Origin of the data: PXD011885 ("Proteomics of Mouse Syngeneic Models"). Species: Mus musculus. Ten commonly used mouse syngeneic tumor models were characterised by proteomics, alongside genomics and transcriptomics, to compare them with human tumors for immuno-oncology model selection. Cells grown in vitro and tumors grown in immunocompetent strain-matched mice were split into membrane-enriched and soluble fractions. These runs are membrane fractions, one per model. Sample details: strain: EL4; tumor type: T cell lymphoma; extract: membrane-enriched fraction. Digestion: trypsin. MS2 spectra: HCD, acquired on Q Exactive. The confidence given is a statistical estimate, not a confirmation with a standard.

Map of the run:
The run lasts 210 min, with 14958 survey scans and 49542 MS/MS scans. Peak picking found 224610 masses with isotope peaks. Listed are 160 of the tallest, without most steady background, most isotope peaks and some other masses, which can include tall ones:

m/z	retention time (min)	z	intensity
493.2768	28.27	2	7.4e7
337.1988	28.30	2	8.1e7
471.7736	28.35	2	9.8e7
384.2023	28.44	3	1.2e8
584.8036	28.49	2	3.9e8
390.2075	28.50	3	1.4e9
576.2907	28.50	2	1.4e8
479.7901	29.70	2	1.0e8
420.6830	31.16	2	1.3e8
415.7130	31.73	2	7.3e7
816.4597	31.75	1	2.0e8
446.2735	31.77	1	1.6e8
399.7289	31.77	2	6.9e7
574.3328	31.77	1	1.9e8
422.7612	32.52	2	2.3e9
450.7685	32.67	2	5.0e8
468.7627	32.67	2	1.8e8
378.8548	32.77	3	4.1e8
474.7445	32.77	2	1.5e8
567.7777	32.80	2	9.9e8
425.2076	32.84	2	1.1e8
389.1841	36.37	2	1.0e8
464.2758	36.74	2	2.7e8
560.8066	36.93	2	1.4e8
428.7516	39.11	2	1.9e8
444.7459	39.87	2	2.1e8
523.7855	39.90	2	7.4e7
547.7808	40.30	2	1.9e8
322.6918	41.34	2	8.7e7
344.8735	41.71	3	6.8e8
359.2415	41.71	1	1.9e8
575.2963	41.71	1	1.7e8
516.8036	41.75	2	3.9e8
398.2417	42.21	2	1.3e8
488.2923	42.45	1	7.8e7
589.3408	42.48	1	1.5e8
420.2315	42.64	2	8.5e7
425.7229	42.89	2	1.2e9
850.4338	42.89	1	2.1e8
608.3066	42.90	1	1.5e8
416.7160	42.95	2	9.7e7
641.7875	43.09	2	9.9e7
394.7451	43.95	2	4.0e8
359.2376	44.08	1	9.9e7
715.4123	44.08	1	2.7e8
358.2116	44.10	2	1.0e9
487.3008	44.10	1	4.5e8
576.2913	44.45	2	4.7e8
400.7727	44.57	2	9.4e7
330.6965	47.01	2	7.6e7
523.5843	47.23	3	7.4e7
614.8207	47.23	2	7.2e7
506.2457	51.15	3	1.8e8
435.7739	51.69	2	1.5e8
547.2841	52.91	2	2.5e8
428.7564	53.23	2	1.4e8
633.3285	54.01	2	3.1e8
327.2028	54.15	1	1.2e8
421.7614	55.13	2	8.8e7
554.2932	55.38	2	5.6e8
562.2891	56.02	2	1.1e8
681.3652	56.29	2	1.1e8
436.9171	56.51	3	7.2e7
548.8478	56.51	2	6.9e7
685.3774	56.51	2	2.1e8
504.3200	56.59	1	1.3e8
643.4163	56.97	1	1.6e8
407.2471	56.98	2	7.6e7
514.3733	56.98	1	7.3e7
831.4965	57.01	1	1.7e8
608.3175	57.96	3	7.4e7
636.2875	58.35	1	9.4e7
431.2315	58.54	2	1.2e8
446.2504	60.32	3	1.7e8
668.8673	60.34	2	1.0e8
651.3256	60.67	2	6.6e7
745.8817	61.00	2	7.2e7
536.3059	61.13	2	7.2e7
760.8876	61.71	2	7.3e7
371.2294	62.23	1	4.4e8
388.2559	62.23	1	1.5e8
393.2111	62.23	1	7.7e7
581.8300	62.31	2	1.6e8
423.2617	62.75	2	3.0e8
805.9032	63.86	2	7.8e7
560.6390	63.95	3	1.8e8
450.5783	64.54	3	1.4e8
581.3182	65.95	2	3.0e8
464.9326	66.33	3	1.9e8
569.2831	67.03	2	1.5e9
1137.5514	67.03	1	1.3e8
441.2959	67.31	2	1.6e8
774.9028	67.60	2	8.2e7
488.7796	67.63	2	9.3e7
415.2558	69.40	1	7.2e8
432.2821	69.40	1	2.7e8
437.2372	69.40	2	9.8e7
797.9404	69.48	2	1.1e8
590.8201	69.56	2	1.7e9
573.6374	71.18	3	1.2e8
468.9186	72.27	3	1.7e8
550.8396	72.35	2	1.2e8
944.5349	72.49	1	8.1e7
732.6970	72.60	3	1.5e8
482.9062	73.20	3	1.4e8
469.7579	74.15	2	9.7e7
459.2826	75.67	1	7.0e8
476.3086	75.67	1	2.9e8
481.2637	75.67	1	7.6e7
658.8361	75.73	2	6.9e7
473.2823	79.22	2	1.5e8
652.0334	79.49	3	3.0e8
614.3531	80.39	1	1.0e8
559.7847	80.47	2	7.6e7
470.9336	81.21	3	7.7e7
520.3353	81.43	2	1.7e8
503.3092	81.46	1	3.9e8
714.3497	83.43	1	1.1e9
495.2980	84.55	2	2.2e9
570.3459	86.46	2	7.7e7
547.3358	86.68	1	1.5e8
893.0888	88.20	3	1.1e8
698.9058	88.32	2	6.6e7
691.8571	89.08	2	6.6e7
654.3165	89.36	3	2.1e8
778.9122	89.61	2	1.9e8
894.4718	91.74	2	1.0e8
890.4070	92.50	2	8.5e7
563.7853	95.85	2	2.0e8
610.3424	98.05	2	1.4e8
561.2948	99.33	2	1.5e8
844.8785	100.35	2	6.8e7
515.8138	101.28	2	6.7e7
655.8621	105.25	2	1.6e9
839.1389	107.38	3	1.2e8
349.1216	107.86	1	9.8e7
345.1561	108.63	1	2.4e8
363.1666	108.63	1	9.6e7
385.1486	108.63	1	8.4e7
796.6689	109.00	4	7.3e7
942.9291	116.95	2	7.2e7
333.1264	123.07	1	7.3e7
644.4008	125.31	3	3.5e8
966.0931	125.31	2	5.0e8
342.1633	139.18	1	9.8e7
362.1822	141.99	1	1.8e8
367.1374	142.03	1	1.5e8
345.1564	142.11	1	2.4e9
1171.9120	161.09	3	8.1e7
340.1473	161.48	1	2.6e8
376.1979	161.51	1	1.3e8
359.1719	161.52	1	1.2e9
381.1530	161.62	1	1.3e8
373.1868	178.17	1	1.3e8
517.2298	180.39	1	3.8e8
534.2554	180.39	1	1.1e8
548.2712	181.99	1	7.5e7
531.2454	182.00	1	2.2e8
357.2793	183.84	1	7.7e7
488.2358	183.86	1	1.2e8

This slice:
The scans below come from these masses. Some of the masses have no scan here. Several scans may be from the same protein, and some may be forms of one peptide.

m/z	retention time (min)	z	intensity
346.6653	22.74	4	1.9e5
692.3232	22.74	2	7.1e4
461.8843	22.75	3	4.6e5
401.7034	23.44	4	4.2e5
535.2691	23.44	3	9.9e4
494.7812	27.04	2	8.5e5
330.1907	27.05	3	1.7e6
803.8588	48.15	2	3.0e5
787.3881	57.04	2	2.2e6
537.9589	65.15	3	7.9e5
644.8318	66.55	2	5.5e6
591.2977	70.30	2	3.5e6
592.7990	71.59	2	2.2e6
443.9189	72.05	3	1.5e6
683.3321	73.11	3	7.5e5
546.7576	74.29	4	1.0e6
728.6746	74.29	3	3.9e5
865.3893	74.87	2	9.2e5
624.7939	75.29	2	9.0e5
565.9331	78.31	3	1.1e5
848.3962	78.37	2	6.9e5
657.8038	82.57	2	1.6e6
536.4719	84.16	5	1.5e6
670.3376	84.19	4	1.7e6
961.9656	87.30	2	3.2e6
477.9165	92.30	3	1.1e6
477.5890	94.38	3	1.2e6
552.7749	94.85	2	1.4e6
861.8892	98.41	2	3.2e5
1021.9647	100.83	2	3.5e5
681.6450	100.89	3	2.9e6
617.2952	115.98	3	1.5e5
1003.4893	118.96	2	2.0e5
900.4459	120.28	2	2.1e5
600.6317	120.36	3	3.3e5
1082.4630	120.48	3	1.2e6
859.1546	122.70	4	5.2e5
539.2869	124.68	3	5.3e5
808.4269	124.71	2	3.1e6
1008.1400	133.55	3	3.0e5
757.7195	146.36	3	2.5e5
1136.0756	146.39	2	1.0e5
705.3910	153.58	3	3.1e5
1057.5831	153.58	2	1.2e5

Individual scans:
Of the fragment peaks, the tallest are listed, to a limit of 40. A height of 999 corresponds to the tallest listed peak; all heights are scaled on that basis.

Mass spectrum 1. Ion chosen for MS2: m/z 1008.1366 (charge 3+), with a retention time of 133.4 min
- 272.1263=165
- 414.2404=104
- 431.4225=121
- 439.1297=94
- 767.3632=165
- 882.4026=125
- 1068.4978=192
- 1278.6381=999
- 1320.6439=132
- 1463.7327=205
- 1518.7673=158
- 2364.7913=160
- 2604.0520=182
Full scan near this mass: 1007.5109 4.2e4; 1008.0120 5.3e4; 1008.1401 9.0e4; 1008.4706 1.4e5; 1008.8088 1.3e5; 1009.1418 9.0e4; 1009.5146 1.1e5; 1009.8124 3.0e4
Peptide matches:
- EAQAAMEGLNGQDLMGQPISVDWC[Carbamidomethyl]FVR: 60%
Fragment assignments:
- 1278.64: y10
- 1463.73: y12
- 1068.50: y8
- 767.36: y5
- 882.40: y6

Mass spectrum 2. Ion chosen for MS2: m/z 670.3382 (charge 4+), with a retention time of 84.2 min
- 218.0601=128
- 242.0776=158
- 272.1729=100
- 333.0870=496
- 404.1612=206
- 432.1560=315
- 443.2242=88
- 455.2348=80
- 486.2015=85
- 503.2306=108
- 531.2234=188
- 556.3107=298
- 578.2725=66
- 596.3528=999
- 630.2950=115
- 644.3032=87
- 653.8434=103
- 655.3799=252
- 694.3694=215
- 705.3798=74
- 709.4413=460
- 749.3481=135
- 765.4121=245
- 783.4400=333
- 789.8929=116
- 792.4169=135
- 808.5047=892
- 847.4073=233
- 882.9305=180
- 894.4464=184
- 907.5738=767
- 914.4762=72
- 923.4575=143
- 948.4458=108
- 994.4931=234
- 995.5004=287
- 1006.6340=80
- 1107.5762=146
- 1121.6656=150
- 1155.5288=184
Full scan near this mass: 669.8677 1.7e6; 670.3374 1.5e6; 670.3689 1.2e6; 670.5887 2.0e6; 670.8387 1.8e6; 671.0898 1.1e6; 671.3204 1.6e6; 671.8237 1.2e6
Peptide matches:
- KENALVQMADGSQAQLAMSHLNGHK: 99%
Fragment assignments:
- 783.44: b7
- 556.31: b5
- 995.50: y9 isotope
- 655.38: b6
- 765.41: b7-18
- 994.49: y9
- 847.41: y16^2+
- 882.93: y17^2+
- 1107.58: y10
- 923.46: y8
- 792.42: y7
- 789.89: y15^2+
- 948.45: y18^2+
- 653.84: y12^2+
- 443.22: b4
- 455.23: y4
- 705.38: y6
- 914.48: b8

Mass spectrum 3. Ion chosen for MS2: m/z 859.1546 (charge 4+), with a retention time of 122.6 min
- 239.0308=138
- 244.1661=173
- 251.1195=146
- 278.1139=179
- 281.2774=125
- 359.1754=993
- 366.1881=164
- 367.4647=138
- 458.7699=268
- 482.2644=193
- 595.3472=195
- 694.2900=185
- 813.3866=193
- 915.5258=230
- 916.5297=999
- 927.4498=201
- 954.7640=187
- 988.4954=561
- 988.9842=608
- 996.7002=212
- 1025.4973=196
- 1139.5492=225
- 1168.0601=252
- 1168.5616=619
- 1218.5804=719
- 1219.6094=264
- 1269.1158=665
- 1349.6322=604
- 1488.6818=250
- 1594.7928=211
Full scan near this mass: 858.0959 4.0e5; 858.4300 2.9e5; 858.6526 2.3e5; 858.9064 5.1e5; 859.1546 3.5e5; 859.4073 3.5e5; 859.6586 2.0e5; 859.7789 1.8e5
Peptide matches:
- NIMVYNC[Carbamidomethyl]TTGSTNPFHWGEVEYHVISTFK at M+2: 65%
- NIMVYN[Deamidated]C[Carbamidomethyl]TTGSTNPFHWGEVEYHVISTFK at M+1: 25%
A deamidated peptide is hard to tell from a heavier isotope of the unmodified one.
Fragment assignments under the best match:
- 359.18: b3
- 1218.58: y21^2+
- 1269.12: y22^2+
- 1168.56: y20^2+ isotope
- 988.50: y16^2+
- 1168.06: y20^2+
- 1139.55: y19^2+
- 1594.79: y13
- 595.35: y5
- 482.26: y4

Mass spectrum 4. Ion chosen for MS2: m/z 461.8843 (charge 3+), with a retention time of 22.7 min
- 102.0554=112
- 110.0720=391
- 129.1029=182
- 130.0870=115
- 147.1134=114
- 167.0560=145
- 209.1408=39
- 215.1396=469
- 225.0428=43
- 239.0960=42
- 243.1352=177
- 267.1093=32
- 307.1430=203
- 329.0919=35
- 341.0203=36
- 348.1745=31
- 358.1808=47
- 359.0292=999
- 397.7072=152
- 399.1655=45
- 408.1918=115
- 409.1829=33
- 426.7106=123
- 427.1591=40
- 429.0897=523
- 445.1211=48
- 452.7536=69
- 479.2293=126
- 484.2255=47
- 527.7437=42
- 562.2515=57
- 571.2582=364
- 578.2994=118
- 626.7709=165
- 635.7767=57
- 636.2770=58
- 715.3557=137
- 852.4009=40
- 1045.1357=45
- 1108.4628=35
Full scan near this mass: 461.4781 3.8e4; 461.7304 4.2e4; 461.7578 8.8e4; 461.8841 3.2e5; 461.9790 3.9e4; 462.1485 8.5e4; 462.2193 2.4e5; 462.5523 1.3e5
Peptide matches:
- LESSDHHVATC[Carbamidomethyl]K: 99%
Fragment assignments:
- 215.14: a2
- 110.07: H immonium
- 571.26: y10^2+
- 307.14: y2
- 129.10: y1-18
- 243.14: b2
- 626.77: y11-18^2+
- 715.36: y6
- 479.23: y4
- 426.71: y7^2+
- 578.30: y5
- 130.09: y1-17
- 408.19: y3
- 147.11: y1
- 102.06: E immonium
- 636.28: y11^2+ isotope
- 562.25: y10-18^2+
- 635.78: y11^2+
- 484.23: y8^2+
- 358.18: y6^2+
- 527.74: y9^2+
- 427.16: SSDH internal
- 852.40: y7

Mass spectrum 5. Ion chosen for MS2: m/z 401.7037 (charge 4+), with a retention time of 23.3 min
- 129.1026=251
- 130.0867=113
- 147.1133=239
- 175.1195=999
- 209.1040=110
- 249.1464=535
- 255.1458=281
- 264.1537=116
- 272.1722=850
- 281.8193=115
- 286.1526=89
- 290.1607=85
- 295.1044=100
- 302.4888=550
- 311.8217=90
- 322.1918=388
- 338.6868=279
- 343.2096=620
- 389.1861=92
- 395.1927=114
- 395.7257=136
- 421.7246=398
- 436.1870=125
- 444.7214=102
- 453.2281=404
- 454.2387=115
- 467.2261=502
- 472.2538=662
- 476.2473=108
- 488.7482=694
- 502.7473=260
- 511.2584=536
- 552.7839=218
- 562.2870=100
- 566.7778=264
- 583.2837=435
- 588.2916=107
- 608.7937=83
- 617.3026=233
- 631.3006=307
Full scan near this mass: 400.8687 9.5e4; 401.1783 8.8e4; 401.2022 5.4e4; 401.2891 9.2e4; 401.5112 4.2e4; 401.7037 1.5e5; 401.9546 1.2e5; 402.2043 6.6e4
Peptide matches:
- REHRPPC[Carbamidomethyl]AQEAPR: 99%
Fragment assignments:
- 175.12: y1
- 272.17: y2
- 472.25: y4
- 343.21: y3
- 467.23: b7^2+
- 583.28: y5-17
- 631.30: b10^2+
- 255.15: y2-17
- 338.69: b5^2+
- 566.78: b9^2+
- 502.75: b8^2+
- 454.24: y4-18
- 562.29: b4-17
- 311.82: b7^3+
- 286.15: b2
- 290.16: b4^2+

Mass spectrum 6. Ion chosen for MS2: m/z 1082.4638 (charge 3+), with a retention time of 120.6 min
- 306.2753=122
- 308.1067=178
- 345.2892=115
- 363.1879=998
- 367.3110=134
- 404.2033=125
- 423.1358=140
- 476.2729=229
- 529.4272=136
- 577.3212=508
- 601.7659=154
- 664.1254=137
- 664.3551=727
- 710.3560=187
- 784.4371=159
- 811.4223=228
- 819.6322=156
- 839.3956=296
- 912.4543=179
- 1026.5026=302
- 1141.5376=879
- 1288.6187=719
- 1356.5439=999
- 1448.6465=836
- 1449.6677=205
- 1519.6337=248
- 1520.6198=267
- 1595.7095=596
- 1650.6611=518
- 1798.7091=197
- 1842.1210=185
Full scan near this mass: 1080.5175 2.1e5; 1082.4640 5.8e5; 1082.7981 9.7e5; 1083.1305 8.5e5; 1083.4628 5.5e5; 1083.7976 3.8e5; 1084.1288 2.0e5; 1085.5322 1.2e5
Peptide matches:
- SDGVHTIETEDGDYMFC[Carbamidomethyl]FDNTFSTISEK: 99%
Fragment assignments:
- 1356.54: b13
- 363.19: y3
- 1141.54: y10
- 1448.65: y12
- 664.36: y6
- 1288.62: y11
- 1595.71: y13
- 1650.66: b15
- 577.32: y5
- 1026.50: y9
- 839.40: b8
- 1519.63: b14
- 476.27: y4
- 811.42: y7
- 710.36: b7
- 912.45: y8
- 308.11: FC[Carbamidomethyl] internal
- 423.14: C[Carbamidomethyl]FD internal

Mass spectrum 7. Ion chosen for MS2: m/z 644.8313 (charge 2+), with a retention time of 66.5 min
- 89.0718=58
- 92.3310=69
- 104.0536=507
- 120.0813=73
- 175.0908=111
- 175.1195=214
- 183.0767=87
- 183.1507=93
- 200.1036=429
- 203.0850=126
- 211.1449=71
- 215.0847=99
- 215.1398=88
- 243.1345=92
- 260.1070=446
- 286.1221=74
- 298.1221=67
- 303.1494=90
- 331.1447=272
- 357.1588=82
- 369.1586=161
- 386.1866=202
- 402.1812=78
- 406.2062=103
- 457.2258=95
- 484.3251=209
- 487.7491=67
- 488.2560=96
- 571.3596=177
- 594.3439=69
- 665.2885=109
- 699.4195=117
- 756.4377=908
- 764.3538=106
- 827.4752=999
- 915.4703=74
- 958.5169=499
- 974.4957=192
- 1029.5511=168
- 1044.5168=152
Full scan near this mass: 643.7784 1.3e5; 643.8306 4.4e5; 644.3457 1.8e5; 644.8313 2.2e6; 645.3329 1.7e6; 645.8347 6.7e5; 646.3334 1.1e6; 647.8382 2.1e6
Peptide matches:
- AGMAMAGQSPVLR: 99%
Fragment assignments:
- 827.48: y8
- 756.44: y7
- 104.05: M immonium
- 958.52: y9
- 260.11: b3
- 331.14: b4
- 175.12: y1
- 484.33: y4
- 571.36: y5
- 1029.55: y10
- 203.09: MA internal
- 699.42: y6
- 175.09: MA-28 internal
- 303.15: a4

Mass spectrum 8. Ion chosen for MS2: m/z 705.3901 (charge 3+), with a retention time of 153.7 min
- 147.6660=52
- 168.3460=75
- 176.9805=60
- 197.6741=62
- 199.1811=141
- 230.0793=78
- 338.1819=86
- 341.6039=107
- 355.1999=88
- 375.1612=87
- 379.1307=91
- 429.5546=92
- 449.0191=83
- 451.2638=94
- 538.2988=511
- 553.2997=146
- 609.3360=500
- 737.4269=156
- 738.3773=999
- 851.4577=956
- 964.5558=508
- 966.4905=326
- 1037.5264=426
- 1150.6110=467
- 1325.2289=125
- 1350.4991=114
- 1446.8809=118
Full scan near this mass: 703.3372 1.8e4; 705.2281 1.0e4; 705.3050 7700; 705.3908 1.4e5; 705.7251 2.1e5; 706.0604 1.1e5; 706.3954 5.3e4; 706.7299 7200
Peptide matches:
- PGIGLDAINDALLLEASIYR: 99%
Fragment assignments:
- 738.38: y6
- 851.46: b9
- 538.30: y4
- 964.56: y8
- 609.34: y5
- 1150.61: b12
- 1037.53: b11
- 966.49: b10
- 737.43: b8
- 553.30: b6
- 451.26: y3
- 338.18: y2
- 230.08: ND internal

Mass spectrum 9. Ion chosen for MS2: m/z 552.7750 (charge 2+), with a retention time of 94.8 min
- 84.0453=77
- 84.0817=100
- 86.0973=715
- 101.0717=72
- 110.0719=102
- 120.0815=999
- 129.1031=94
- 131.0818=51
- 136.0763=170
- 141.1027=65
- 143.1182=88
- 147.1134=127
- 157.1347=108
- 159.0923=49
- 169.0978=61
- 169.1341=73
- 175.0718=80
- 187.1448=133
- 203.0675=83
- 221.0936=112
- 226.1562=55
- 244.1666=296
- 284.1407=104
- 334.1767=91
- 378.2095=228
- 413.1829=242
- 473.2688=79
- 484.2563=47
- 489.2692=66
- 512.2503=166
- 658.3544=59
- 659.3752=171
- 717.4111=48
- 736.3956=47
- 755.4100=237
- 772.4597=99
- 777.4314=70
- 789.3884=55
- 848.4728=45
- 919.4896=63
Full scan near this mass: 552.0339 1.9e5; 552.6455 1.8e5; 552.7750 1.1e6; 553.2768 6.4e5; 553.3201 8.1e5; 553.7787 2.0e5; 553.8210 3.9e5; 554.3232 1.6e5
Peptide matches:
- DSFPWEVPK: 99%
Fragment assignments:
- 120.08: F immonium
- 244.17: y2
- 413.18: PWE internal
- 755.41: y6
- 378.21: y6^2+
- 512.25: PWEV internal
- 147.11: y1
- 84.08: K-17 immonium
- 129.10: y1-18
- 203.07: b2
- 175.07: a2
- 84.05: E-18 immonium
- 658.35: y5
- 226.16: y2-18
- 159.09: W immonium

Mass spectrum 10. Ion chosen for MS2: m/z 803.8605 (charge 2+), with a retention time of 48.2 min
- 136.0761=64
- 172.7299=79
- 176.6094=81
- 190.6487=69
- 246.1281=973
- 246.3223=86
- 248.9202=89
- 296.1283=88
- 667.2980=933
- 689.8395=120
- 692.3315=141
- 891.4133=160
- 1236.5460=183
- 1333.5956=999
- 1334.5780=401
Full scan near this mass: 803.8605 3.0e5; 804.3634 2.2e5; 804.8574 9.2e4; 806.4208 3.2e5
Peptide matches:
- C[Carbamidomethyl]LPSEEAQSEETAR: 90%
Fragment assignments:
- 1333.60: y12
- 246.13: a2
- 667.30: y12^2+
- 1236.55: y11
- 891.41: y8
- 692.33: y6

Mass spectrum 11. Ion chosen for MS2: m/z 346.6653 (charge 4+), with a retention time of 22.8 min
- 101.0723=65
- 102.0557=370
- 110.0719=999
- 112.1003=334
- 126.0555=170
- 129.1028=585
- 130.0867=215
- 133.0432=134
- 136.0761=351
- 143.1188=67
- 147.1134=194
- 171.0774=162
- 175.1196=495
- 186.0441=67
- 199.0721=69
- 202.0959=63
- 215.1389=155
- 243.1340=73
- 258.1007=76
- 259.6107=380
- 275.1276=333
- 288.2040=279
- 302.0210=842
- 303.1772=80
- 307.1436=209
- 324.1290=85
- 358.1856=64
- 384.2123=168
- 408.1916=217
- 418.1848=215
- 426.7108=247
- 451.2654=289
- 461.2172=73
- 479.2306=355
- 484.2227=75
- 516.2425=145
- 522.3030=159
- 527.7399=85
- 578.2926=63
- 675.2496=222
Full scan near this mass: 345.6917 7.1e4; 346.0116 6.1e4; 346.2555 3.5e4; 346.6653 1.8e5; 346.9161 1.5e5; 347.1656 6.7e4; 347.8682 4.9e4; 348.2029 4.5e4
The same neutral mass as scan 4, in a different charge state and at about the same time. Shared peaks include that scan's y2, y3, y4, y5, y6^2+, y7^2+, y8^2+ and y9^2+.
Peptide matches:
- LESSDHHVATC[Carbamidomethyl]K: 99%
Fragment assignments:
- 110.07: H immonium
- 129.10: y1-18
- 102.06: E immonium
- 479.23: y4
- 426.71: y7^2+
- 408.19: y3
- 130.09: y1-17
- 307.14: y2
- 147.11: y1
- 215.14: a2
- 133.04: C(cam) immonium
- 527.74: y9^2+
- 484.22: y8^2+
- 243.13: b2
- 461.22: y4-18
- 358.19: y6^2+
- 578.29: y5

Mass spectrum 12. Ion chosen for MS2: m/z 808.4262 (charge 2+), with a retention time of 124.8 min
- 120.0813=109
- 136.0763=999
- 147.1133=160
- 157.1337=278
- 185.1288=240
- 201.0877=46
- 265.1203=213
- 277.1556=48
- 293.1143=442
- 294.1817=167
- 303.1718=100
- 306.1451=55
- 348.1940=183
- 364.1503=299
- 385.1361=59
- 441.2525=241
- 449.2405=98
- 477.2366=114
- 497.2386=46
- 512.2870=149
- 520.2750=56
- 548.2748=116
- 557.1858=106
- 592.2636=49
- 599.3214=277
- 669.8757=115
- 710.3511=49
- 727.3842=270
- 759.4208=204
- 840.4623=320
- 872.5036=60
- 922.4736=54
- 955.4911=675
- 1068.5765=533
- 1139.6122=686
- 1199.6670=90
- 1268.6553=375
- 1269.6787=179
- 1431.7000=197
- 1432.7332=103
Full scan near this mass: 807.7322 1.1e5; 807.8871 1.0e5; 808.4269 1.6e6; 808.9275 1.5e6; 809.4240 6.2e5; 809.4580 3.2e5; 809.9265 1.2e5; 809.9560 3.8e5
Peptide matches:
- ALYEALDLQSAFFK: 99%
Fragment assignments:
- 136.08: Y immonium
- 1139.61: y10
- 955.49: y8
- 1068.58: y9
- 293.11: YE internal
- 1268.66: y11
- 840.46: y7
- 364.15: YEA internal
- 157.13: a2
- 599.32: y5
- 727.38: y6
- 441.25: y3
- 185.13: b2
- 265.12: YE-28 internal
- 348.19: b3
- 294.18: y2
- 147.11: y1
- 512.29: y4
- 548.27: b5
- 477.24: b4
- 120.08: F immonium
- 449.24: a4
- 520.28: a5
- 306.15: SAF internal
- 710.35: y6-17
- 277.16: y2-17
- 201.09: EA internal

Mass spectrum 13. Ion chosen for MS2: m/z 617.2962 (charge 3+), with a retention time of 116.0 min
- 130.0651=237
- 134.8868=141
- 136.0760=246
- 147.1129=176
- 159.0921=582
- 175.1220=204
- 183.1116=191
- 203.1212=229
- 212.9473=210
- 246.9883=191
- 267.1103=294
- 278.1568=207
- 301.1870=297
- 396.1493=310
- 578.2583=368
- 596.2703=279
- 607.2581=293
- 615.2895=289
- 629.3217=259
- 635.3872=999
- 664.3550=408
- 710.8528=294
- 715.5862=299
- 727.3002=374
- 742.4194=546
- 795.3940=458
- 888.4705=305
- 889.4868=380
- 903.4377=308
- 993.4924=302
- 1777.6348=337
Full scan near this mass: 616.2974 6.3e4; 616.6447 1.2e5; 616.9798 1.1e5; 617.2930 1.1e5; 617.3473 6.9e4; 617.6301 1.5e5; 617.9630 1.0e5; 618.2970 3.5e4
Peptide matches:
- EHEISMLSQMSWLMK: 99%
Fragment assignments:
- 159.09: W immonium
- 795.39: y6
- 664.36: y5
- 727.30: b6
- 578.26: b5-18
- 396.15: b3
- 267.11: b2
- 596.27: b5
- 278.16: y2
- 147.11: y1

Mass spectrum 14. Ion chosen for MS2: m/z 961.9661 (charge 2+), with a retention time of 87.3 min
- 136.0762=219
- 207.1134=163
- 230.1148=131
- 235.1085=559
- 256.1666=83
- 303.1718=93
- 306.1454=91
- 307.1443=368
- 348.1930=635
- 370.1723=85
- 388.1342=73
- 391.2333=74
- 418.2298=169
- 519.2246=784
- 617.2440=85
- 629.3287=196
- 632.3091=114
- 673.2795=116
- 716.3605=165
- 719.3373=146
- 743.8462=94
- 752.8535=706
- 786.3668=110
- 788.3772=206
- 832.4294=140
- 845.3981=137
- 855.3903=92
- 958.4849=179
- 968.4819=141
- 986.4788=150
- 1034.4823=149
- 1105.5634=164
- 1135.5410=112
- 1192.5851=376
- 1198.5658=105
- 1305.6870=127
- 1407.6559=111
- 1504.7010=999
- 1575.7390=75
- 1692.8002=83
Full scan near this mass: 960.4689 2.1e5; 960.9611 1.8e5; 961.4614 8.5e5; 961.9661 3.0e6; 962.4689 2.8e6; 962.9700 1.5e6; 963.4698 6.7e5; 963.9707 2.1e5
Peptide matches:
- YALAPGSQTSDLSLPDC[Carbamidomethyl]K: 99%
Fragment assignments:
- 1504.70: y14
- 519.22: y4
- 752.85: y14^2+
- 348.19: b3
- 235.11: b2
- 307.14: y2
- 136.08: Y immonium
- 788.38: y15^2+
- 207.11: a2
- 1034.48: y9
- 719.34: y6
- 832.43: y7
- 230.11: QT internal
- 632.31: y5
- 1135.54: y10
- 1407.66: y13
- 743.85: y14-18^2+
- 370.17: PGSQ internal
- 256.17: ALA internal
- 1575.74: y15

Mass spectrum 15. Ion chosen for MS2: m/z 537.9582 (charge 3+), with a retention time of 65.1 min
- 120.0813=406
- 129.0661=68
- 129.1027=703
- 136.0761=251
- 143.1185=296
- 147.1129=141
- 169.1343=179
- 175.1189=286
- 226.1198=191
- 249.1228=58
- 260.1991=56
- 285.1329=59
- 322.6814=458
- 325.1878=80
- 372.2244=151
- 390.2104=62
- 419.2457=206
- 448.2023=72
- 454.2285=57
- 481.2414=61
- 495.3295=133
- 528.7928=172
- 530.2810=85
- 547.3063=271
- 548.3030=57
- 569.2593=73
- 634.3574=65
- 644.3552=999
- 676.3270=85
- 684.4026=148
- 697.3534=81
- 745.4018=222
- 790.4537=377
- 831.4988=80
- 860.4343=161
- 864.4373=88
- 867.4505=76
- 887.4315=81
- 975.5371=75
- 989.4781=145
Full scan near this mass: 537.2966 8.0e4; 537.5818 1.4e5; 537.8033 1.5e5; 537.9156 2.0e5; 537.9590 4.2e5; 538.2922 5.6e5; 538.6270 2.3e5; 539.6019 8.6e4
Peptide matches:
- GLKPVQEDTPQLMR: 99%
Fragment assignments:
- 644.36: y5
- 322.68: y5^2+
- 143.12: a2
- 175.12: y1
- 547.31: y4
- 745.40: y6
- 419.25: y3
- 226.12: PQ internal
- 860.43: y7
- 989.48: y8
- 495.33: b5
- 530.28: y4-17
- 325.19: PVQ internal
- 867.45: b8
- 569.26: PVQED internal
- 454.23: PVQE internal

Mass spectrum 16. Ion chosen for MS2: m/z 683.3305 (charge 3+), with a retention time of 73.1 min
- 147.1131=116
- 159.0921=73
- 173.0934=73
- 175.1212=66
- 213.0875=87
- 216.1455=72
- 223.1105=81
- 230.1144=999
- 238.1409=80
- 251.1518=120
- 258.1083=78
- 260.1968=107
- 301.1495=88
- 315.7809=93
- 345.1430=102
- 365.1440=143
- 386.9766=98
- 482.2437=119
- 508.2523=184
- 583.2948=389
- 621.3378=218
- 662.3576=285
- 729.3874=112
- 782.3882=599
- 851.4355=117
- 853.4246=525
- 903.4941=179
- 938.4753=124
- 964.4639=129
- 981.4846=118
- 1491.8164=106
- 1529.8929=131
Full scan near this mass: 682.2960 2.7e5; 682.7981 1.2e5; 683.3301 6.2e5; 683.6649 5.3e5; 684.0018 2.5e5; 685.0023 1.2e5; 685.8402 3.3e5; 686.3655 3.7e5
Peptide matches:
- LHEQLTESEQAAQC[Carbamidomethyl]YIK: 99%
Fragment assignments:
- 230.11: EQ-28 internal
- 782.39: y6
- 853.42: y7
- 583.29: y4
- 621.34: b5
- 508.25: b4
- 964.46: y8-17
- 251.15: b2
- 981.48: y8
- 851.44: b7
- 147.11: y1
- 260.20: y2
- 345.14: SEQ internal
- 258.11: EQ internal

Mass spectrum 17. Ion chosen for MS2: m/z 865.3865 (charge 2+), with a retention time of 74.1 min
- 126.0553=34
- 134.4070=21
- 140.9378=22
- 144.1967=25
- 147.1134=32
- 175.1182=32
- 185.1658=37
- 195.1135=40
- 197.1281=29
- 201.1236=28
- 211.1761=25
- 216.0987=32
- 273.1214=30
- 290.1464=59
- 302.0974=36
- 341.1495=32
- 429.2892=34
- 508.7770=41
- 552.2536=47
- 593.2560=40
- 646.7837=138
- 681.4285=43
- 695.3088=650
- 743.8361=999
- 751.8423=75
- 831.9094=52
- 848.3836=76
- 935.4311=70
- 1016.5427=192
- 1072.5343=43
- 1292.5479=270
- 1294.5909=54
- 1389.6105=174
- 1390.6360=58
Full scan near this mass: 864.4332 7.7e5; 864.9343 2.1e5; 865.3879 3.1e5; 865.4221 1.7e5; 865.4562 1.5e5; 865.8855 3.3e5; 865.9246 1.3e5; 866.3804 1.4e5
Peptide matches:
- NEPPPMESPFQGEDR: 99%
Fragment assignments:
- 743.84: y13^2+
- 695.31: y12^2+
- 1292.55: y11
- 1389.61: y12
- 646.78: y11^2+
- 848.38: y7
- 935.43: y8
- 290.15: y2
- 195.11: PP internal
- 302.10: GED internal
- 175.12: y1
- 216.10: a2
- 341.15: b3
- 273.12: y2-17

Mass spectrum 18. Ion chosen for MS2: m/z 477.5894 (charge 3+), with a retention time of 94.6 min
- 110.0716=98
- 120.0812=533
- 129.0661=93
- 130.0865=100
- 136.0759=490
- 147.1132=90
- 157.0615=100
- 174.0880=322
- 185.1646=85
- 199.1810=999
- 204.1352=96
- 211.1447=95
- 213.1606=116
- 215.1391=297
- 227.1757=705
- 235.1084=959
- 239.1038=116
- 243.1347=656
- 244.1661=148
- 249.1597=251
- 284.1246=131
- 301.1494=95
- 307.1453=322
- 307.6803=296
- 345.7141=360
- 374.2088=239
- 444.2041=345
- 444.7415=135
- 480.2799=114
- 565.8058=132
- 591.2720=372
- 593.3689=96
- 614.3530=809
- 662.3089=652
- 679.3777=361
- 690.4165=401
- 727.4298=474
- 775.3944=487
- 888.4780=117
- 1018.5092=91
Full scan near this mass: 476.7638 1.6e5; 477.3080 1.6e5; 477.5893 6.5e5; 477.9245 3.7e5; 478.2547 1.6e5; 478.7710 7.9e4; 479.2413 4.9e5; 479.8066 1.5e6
Peptide matches:
- NSVLEIIAFHC[Carbamidomethyl]K: 99%
Fragment assignments:
- 662.31: y5
- 120.08: F immonium
- 775.39: y6
- 591.27: y4
- 444.20: y3
- 174.09: a2
- 307.15: y2
- 444.74: y7^2+
- 565.81: y9^2+
- 284.12: b3-17
- 888.48: y7
- 130.09: y1-17
- 110.07: H immonium
- 301.15: b3
- 147.11: y1

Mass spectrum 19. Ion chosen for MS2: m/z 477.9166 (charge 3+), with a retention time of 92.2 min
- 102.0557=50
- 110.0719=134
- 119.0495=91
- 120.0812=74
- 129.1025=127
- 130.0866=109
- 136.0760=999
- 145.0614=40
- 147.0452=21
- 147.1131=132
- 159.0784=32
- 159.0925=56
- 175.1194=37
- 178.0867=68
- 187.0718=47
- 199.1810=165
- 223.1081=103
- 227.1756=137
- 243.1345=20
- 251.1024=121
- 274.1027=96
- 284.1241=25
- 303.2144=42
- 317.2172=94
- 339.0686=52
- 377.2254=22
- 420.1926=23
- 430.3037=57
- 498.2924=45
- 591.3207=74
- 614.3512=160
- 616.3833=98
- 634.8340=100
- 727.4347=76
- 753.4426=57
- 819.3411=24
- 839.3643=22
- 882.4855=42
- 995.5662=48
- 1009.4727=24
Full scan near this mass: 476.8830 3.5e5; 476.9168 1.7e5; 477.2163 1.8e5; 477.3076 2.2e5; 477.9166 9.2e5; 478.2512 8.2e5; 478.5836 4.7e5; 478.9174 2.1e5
Peptide matches:
- YSGELEHWIGLK: 99%
Fragment assignments:
- 136.08: Y immonium
- 110.07: H immonium
- 147.11: y1
- 129.10: y1-18
- 251.10: b2
- 130.09: y1-17
- 223.11: a2
- 634.83: y11^2+
- 616.38: y5
- 274.10: SGE internal
- 317.22: y3
- 591.32: y10^2+
- 430.30: y4
- 753.44: y6
- 159.09: W immonium
- 102.06: E immonium
- 995.57: y8
- 187.07: GE internal
- 498.29: y8^2+
- 882.49: y7
- 145.06: SG internal
- 159.08: GE-28 internal
- 377.23: y6^2+
- 243.13: EL internal

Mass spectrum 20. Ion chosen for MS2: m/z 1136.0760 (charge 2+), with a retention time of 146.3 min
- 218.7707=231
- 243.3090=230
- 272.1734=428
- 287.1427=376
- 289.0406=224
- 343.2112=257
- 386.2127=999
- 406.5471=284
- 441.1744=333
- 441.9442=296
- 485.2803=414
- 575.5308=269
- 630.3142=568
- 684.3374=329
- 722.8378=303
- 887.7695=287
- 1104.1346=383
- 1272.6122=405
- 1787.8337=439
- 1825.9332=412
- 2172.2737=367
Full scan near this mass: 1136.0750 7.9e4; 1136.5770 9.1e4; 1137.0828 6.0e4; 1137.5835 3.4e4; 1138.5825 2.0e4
Peptide matches:
- [Acetyl]-MLVVGSELQSDAQQLSAEAPR: 90%
Fragment assignments:
- 386.21: b3
- 630.31: y6
- 272.17: y2
- 485.28: b4
- 1272.61: b12
- 287.14: b2
- 343.21: y3

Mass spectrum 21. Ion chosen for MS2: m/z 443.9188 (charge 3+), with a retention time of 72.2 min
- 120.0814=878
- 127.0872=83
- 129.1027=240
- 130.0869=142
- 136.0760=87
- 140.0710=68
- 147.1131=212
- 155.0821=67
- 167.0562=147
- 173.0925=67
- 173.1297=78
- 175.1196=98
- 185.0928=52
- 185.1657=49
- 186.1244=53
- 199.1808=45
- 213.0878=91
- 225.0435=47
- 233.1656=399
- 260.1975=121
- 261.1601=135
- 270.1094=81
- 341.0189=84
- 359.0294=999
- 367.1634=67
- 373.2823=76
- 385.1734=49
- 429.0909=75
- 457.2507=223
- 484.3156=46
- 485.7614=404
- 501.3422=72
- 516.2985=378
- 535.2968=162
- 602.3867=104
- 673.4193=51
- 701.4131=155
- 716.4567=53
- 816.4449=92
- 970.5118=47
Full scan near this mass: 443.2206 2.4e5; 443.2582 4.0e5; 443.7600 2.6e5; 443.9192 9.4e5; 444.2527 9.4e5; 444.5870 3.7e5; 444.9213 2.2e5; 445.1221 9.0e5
Peptide matches:
- TERELLEVVNK: 90%
Fragment assignments:
- 485.76: b8^2+
- 129.10: y1-18
- 147.11: y1
- 535.30: b9^2+
- 701.41: y6
- 130.09: y1-17
- 261.16: y2
- 213.09: b2-18
- 970.51: b8

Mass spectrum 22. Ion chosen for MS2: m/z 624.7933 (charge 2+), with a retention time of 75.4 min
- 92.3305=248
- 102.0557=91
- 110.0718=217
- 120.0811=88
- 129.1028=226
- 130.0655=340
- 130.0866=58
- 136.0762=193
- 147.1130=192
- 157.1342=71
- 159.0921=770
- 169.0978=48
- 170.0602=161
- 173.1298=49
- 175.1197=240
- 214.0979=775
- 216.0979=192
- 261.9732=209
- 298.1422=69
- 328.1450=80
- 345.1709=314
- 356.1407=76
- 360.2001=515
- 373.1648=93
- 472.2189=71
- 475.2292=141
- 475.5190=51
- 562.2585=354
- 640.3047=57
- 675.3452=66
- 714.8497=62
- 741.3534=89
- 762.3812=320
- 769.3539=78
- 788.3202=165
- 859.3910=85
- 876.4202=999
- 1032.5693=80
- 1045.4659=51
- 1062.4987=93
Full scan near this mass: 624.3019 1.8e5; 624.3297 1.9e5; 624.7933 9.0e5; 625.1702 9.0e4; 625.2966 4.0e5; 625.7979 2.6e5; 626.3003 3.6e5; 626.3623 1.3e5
Peptide matches:
- WWNSLSDGQR: 99%
Fragment assignments:
- 876.42: y8
- 159.09: W immonium
- 360.20: y3
- 562.26: y5
- 762.38: y7
- 345.17: a2
- 175.12: y1
- 475.23: y4
- 1062.50: y9
- 373.16: b2
- 859.39: y8-17
- 675.35: y6
- 1045.47: y9-17

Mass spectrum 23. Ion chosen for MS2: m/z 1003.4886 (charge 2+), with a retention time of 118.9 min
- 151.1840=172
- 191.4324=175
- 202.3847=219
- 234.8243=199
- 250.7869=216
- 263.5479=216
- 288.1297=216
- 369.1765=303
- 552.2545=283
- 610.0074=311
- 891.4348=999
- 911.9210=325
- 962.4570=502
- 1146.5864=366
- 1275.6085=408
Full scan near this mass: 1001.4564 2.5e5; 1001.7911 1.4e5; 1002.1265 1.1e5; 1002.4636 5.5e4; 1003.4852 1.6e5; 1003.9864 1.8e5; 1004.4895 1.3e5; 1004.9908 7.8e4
Peptide matches:
- NGESIMVELAAGPFENAEK: 60%
Fragment assignments:
- 891.43: y8
- 962.46: y9
- 1275.61: y12
- 1146.59: y11

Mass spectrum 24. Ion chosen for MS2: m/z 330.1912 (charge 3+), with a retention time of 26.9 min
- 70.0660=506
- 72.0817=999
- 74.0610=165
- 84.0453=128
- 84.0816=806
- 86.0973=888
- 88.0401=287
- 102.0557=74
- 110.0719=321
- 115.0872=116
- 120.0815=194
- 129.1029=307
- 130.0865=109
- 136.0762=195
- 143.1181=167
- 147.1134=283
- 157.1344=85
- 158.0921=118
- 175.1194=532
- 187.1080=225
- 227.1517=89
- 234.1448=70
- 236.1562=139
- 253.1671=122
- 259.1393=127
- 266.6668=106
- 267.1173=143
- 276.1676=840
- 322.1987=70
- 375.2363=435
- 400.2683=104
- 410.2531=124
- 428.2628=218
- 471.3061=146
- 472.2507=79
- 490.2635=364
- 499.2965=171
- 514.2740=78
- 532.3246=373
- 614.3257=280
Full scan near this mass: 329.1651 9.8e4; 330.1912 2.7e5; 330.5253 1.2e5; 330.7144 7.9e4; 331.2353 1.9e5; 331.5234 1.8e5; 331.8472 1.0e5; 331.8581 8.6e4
Peptide matches:
- LRGTADVTR: 99%
Fragment assignments:
- 72.08: V immonium
- 86.10: L/I immonium
- 276.17: y2
- 175.12: y1
- 375.24: y3
- 490.26: y4
- 88.04: D immonium
- 614.33: b6
- 428.26: b4
- 499.30: b5
- 74.06: T immonium
- 471.31: a5
- 259.14: y2-17
- 410.25: b4-18
- 253.17: b2-17
- 158.09: y1-17
- 400.27: a4
- 472.25: y4-18

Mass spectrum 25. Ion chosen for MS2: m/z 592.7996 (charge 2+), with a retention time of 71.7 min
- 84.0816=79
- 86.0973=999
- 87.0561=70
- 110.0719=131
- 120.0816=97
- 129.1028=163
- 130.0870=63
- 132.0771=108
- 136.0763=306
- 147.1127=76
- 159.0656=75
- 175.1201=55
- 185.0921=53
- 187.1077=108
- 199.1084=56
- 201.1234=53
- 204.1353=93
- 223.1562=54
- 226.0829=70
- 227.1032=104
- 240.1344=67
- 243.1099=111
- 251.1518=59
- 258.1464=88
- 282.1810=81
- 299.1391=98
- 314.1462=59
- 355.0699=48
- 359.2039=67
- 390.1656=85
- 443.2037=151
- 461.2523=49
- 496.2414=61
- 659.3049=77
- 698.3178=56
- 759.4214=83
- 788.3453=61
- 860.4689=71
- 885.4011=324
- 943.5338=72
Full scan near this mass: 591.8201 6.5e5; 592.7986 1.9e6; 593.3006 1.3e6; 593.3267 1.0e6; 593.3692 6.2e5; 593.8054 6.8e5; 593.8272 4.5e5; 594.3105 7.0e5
Peptide matches:
- VSIPEYYEGK: 99%
Fragment assignments:
- 86.10: L/I immonium
- 885.40: y7
- 136.08: Y immonium
- 129.10: y1-18
- 443.20: y7^2+
- 187.11: b2
- 227.10: PE internal
- 204.14: y2
- 390.17: PEY internal
- 282.18: b3-18
- 84.08: K-17 immonium
- 659.30: y5
- 147.11: y1
- 130.09: y1-17
- 496.24: y4
- 788.35: y6
- 199.11: PE-28 internal
- 201.12: SI internal

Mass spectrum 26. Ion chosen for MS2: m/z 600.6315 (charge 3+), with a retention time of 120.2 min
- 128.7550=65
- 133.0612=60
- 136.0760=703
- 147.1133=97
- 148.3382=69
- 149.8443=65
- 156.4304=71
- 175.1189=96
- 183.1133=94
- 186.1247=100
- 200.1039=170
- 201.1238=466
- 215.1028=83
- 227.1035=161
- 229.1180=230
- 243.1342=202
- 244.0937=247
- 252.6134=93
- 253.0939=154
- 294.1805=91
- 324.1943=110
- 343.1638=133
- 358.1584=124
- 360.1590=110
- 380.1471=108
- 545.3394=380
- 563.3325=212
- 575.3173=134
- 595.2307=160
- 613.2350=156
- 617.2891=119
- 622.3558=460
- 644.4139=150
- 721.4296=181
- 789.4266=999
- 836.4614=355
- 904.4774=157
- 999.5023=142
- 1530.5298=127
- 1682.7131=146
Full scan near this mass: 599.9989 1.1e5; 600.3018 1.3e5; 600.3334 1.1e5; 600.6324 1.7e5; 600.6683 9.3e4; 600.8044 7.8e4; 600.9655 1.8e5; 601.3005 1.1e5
Peptide matches:
- DQVEEVTYDVAQYIK: 99%
Fragment assignments:
- 136.08: Y immonium
- 622.36: y5
- 836.46: y7
- 244.09: b2
- 721.43: y6
- 999.50: y8
- 343.16: b3
- 380.15: TYD internal
- 147.11: y1

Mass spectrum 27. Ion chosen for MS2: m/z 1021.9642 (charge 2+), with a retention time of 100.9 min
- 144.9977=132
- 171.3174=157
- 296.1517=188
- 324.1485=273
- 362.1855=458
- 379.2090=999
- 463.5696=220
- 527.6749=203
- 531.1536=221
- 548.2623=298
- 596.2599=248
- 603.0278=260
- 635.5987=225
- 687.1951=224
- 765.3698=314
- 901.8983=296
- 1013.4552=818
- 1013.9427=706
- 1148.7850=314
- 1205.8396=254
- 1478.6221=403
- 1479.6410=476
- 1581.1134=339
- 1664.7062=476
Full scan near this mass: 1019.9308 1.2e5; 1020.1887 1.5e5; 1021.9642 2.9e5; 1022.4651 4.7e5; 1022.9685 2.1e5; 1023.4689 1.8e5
Peptide matches:
- QLHWAEYIENYC[Carbamidomethyl]MGTK: 90%
Fragment assignments:
- 379.21: b3
- 1013.46: precursor-17^2+
- 1664.71: y13
- 362.19: b3-17
- 1478.62: y12
- 765.37: b6
- 548.26: b4-17
- 324.15: HW internal
- 596.26: y5
- 296.15: HW-28 internal

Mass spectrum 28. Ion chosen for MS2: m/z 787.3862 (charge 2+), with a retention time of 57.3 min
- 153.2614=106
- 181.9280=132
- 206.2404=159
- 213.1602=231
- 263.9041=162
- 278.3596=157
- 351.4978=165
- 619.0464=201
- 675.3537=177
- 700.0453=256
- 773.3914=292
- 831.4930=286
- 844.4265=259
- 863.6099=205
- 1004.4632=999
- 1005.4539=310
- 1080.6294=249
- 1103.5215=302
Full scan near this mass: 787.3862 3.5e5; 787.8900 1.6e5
Peptide matches:
- VLEEVC[Carbamidomethyl]ASSQGPAAR: 90%
Fragment assignments:
- 1004.46: y10
- 1103.52: b10
- 773.39: y8
- 844.43: y9
- 213.16: b2

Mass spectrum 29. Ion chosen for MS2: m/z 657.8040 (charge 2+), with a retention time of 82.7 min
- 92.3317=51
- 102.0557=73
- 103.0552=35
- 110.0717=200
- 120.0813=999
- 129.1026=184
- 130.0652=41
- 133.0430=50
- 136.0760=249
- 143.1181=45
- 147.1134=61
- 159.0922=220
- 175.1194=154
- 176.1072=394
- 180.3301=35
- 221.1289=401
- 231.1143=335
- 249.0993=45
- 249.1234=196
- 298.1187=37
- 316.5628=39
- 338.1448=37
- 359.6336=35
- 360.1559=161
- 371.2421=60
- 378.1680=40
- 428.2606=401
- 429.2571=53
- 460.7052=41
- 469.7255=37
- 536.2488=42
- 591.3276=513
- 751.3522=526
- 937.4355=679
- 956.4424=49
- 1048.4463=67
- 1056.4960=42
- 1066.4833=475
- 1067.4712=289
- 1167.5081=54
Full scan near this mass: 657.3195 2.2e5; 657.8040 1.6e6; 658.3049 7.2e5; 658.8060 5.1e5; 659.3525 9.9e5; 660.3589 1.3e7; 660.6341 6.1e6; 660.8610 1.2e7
Peptide matches:
- FTEWC[Carbamidomethyl]YGPVR: 99%
Fragment assignments:
- 120.08: F immonium
- 937.44: y7
- 751.35: y6
- 591.33: y5
- 1066.48: y8
- 428.26: y4
- 221.13: a2
- 231.11: b2-18
- 136.08: Y immonium
- 159.09: W immonium
- 249.12: b2
- 360.16: b3-18
- 175.12: y1
- 102.06: E immonium
- 1048.45: y8-18
- 371.24: y3
- 1167.51: y9
- 133.04: C(cam) immonium
- 460.71: y7-17^2+
- 378.17: b3

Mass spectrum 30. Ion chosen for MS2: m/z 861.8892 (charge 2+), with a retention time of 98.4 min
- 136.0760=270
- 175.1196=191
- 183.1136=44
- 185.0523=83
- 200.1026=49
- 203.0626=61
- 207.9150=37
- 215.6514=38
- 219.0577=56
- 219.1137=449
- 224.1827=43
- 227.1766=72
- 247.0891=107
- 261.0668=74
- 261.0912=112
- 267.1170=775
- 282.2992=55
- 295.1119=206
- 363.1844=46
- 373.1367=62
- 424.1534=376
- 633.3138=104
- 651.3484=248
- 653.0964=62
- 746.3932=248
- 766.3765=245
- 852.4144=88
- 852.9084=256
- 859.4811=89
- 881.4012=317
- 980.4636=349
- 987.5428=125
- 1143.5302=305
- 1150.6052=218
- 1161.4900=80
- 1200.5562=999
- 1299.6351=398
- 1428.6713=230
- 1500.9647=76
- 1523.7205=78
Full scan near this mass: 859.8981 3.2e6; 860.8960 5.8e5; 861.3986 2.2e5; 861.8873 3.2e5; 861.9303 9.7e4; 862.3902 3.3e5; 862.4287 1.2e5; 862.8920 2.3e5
Peptide matches:
- YMEVGYVDDTEFVR: 99%
Fragment assignments:
- 1200.56: y10
- 267.12: a2
- 1299.64: y11
- 424.15: b3
- 980.46: y8
- 881.40: y7
- 1143.53: y9
- 136.08: Y immonium
- 651.35: y5
- 766.38: y6
- 1428.67: y12
- 295.11: b2
- 175.12: y1
- 261.09: ME internal

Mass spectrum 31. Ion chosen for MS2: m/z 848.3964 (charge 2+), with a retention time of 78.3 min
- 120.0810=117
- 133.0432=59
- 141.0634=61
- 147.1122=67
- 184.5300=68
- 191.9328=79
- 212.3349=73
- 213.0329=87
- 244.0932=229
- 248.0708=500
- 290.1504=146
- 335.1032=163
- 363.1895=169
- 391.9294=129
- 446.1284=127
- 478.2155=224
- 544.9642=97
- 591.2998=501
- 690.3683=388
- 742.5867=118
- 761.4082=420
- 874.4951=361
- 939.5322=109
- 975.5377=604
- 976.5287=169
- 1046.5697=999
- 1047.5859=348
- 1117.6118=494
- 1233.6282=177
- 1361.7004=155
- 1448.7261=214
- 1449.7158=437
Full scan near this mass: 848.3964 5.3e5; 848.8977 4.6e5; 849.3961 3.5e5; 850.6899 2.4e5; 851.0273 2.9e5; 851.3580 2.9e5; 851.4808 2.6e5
Peptide matches:
- SC[Carbamidomethyl]SEDAATLAVIDSEK: 99%
Fragment assignments:
- 1046.57: y10
- 975.54: y9
- 591.30: y5
- 248.07: b2
- 1117.61: y11
- 761.41: y7
- 690.37: y6
- 874.50: y8
- 478.22: y4
- 1448.73: y14
- 363.19: y3
- 335.10: b3
- 1361.70: y13
- 147.11: y1
- 133.04: C(cam) immonium

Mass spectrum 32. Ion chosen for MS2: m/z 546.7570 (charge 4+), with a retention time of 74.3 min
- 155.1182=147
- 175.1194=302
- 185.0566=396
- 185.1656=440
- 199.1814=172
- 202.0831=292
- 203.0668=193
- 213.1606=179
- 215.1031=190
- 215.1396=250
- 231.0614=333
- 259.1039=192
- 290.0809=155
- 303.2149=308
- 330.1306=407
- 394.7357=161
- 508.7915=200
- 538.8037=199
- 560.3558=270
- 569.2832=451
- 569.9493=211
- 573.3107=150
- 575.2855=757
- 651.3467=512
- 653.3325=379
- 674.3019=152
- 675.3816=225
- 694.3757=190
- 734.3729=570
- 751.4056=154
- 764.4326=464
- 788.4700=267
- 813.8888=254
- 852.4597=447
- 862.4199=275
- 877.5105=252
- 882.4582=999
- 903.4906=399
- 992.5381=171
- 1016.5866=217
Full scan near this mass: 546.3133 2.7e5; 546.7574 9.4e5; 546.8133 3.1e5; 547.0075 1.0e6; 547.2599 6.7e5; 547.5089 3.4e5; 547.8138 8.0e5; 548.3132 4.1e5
Peptide matches:
- DDVMPGTYC[Carbamidomethyl]EIDLDKEKR: 99%
Fragment assignments:
- 575.29: y14^3+
- 330.13: b3
- 903.49: y7
- 653.33: y10^2+
- 231.06: b2
- 303.21: y2
- 175.12: y1
- 862.42: y14^2+
- 560.36: y4
- 788.47: y6
- 813.89: y13^2+
- 675.38: y5
- 1016.59: y8
- 508.79: y8^2+
- 203.07: a2
- 215.10: DV internal
- 394.74: y6^2+
- 290.08: C[Carbamidomethyl]E internal
- 573.31: y9^2+

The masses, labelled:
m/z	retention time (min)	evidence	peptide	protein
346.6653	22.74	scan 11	LESSDHHVATC[Carbamidomethyl]K	Cd69
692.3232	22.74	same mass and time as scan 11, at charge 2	LESSDHHVATC[Carbamidomethyl]K	Cd69
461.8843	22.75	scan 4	LESSDHHVATC[Carbamidomethyl]K	Cd69
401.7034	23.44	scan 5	REHRPPC[Carbamidomethyl]AQEAPR	Sqstm1
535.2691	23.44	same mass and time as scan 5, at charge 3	REHRPPC[Carbamidomethyl]AQEAPR	Sqstm1
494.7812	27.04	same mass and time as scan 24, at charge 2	LRGTADVTR	Slc2a1
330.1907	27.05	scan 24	LRGTADVTR	Slc2a1
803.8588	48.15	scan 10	C[Carbamidomethyl]LPSEEAQSEETAR	Wwox
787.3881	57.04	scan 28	VLEEVC[Carbamidomethyl]ASSQGPAAR	Rrp12
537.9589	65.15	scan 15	GLKPVQEDTPQLMR	Rassf2
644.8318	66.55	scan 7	AGMAMAGQSPVLR	Ptbp1
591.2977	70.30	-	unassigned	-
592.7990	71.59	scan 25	VSIPEYYEGK	Far1
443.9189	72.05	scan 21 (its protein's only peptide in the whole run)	TERELLEVVNK	Mat1a (rests on one peptide)
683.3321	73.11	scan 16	LHEQLTESEQAAQC[Carbamidomethyl]YIK	Cdc23
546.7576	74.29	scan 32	DDVMPGTYC[Carbamidomethyl]EIDLDKEKR	Tm9sf3
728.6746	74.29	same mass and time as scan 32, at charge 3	DDVMPGTYC[Carbamidomethyl]EIDLDKEKR	Tm9sf3
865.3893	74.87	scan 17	NEPPPMESPFQGEDR	Trpv2
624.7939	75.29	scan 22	WWNSLSDGQR	Parl
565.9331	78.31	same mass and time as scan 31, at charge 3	SC[Carbamidomethyl]SEDAATLAVIDSEK	Cd69
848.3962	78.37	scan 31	SC[Carbamidomethyl]SEDAATLAVIDSEK	Cd69
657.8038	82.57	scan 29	FTEWC[Carbamidomethyl]YGPVR	Trpv2
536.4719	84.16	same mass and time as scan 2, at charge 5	KENALVQMADGSQAQLAMSHLNGHK	Ptbp1
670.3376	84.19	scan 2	KENALVQMADGSQAQLAMSHLNGHK	Ptbp1
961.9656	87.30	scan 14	YALAPGSQTSDLSLPDC[Carbamidomethyl]K	H2-K1
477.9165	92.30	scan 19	YSGELEHWIGLK	Cd69
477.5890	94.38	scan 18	NSVLEIIAFHC[Carbamidomethyl]K	Trpv2
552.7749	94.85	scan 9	DSFPWEVPK	Mat2a
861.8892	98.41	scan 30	YMEVGYVDDTEFVR	H2-K1
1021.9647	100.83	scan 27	QLHWAEYIENYC[Carbamidomethyl]MGTK	Far1
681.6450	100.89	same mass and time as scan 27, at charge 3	QLHWAEYIENYC[Carbamidomethyl]MGTK	Far1
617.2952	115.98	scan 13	EHEISMLSQMSWLMK	Nup205
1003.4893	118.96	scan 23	NGESIMVELAAGPFENAEK (uncertain)	Sppl2a, if the peptide is right
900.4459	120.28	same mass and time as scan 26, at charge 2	DQVEEVTYDVAQYIK	Rassf2
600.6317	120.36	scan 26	DQVEEVTYDVAQYIK	Rassf2
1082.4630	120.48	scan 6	SDGVHTIETEDGDYMFC[Carbamidomethyl]FDNTFSTISEK	Tmed5
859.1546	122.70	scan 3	NIMVYNC[Carbamidomethyl]TTGSTNPFHWGEVEYHVISTFK at M+2 (uncertain)	Far1
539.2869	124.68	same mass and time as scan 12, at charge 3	ALYEALDLQSAFFK	Fdps
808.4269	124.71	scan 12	ALYEALDLQSAFFK	Fdps
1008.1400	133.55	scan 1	EAQAAMEGLNGQDLMGQPISVDWC[Carbamidomethyl]FVR (uncertain)	Rbm8a, if the peptide is right
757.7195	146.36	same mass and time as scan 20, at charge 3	[Acetyl]-MLVVGSELQSDAQQLSAEAPR	Tyms
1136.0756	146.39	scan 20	[Acetyl]-MLVVGSELQSDAQQLSAEAPR	Tyms
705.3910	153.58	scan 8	PGIGLDAINDALLLEASIYR	Fdps
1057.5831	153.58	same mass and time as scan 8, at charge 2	PGIGLDAINDALLLEASIYR	Fdps

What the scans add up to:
- Scans 2 and 7: 2 peptides of Polypyrimidine tract-binding protein 1 (Ptbp1, P17225). These scans cover residues 172-184 and 398-422 of its 555 residues.
- Scans 3, 25 and 27: 3 peptides of Fatty acyl-CoA reductase 1 (Far1, Q922J9). These scans cover residues 2-11, 299-327 and 427-442 of its 515 residues.
- Scans 4, 11, 19 and 31: 3 peptides of Early activation antigen CD69 (Cd69, P37217). These scans cover residues 75-86, 112-127 and 135-146 of its 199 residues.
- Scans 8 and 12: 2 peptides of Farnesyl pyrophosphate synthase (Fdps, Q920E5). These scans cover residues 122-141 and 303-316 of its 353 residues.
- Scans 14 and 30: 2 peptides of H-2 class I histocompatibility antigen, K-B alpha chain (H2-K1, P01901). These scans cover residues 43-56 and 342-359 of its 369 residues.
- Scans 15 and 26: 2 peptides of Ras association domain-containing protein 2 (Rassf2, Q8BMS9). These scans cover residues 129-142 and 263-277 of its 326 residues.
- Scans 17, 18 and 29: 3 peptides of Transient receptor potential cation channel subfamily V member 2 (Trpv2, Q9WTR1). These scans cover residues 30-44, 325-334 and 349-360 of its 756 residues.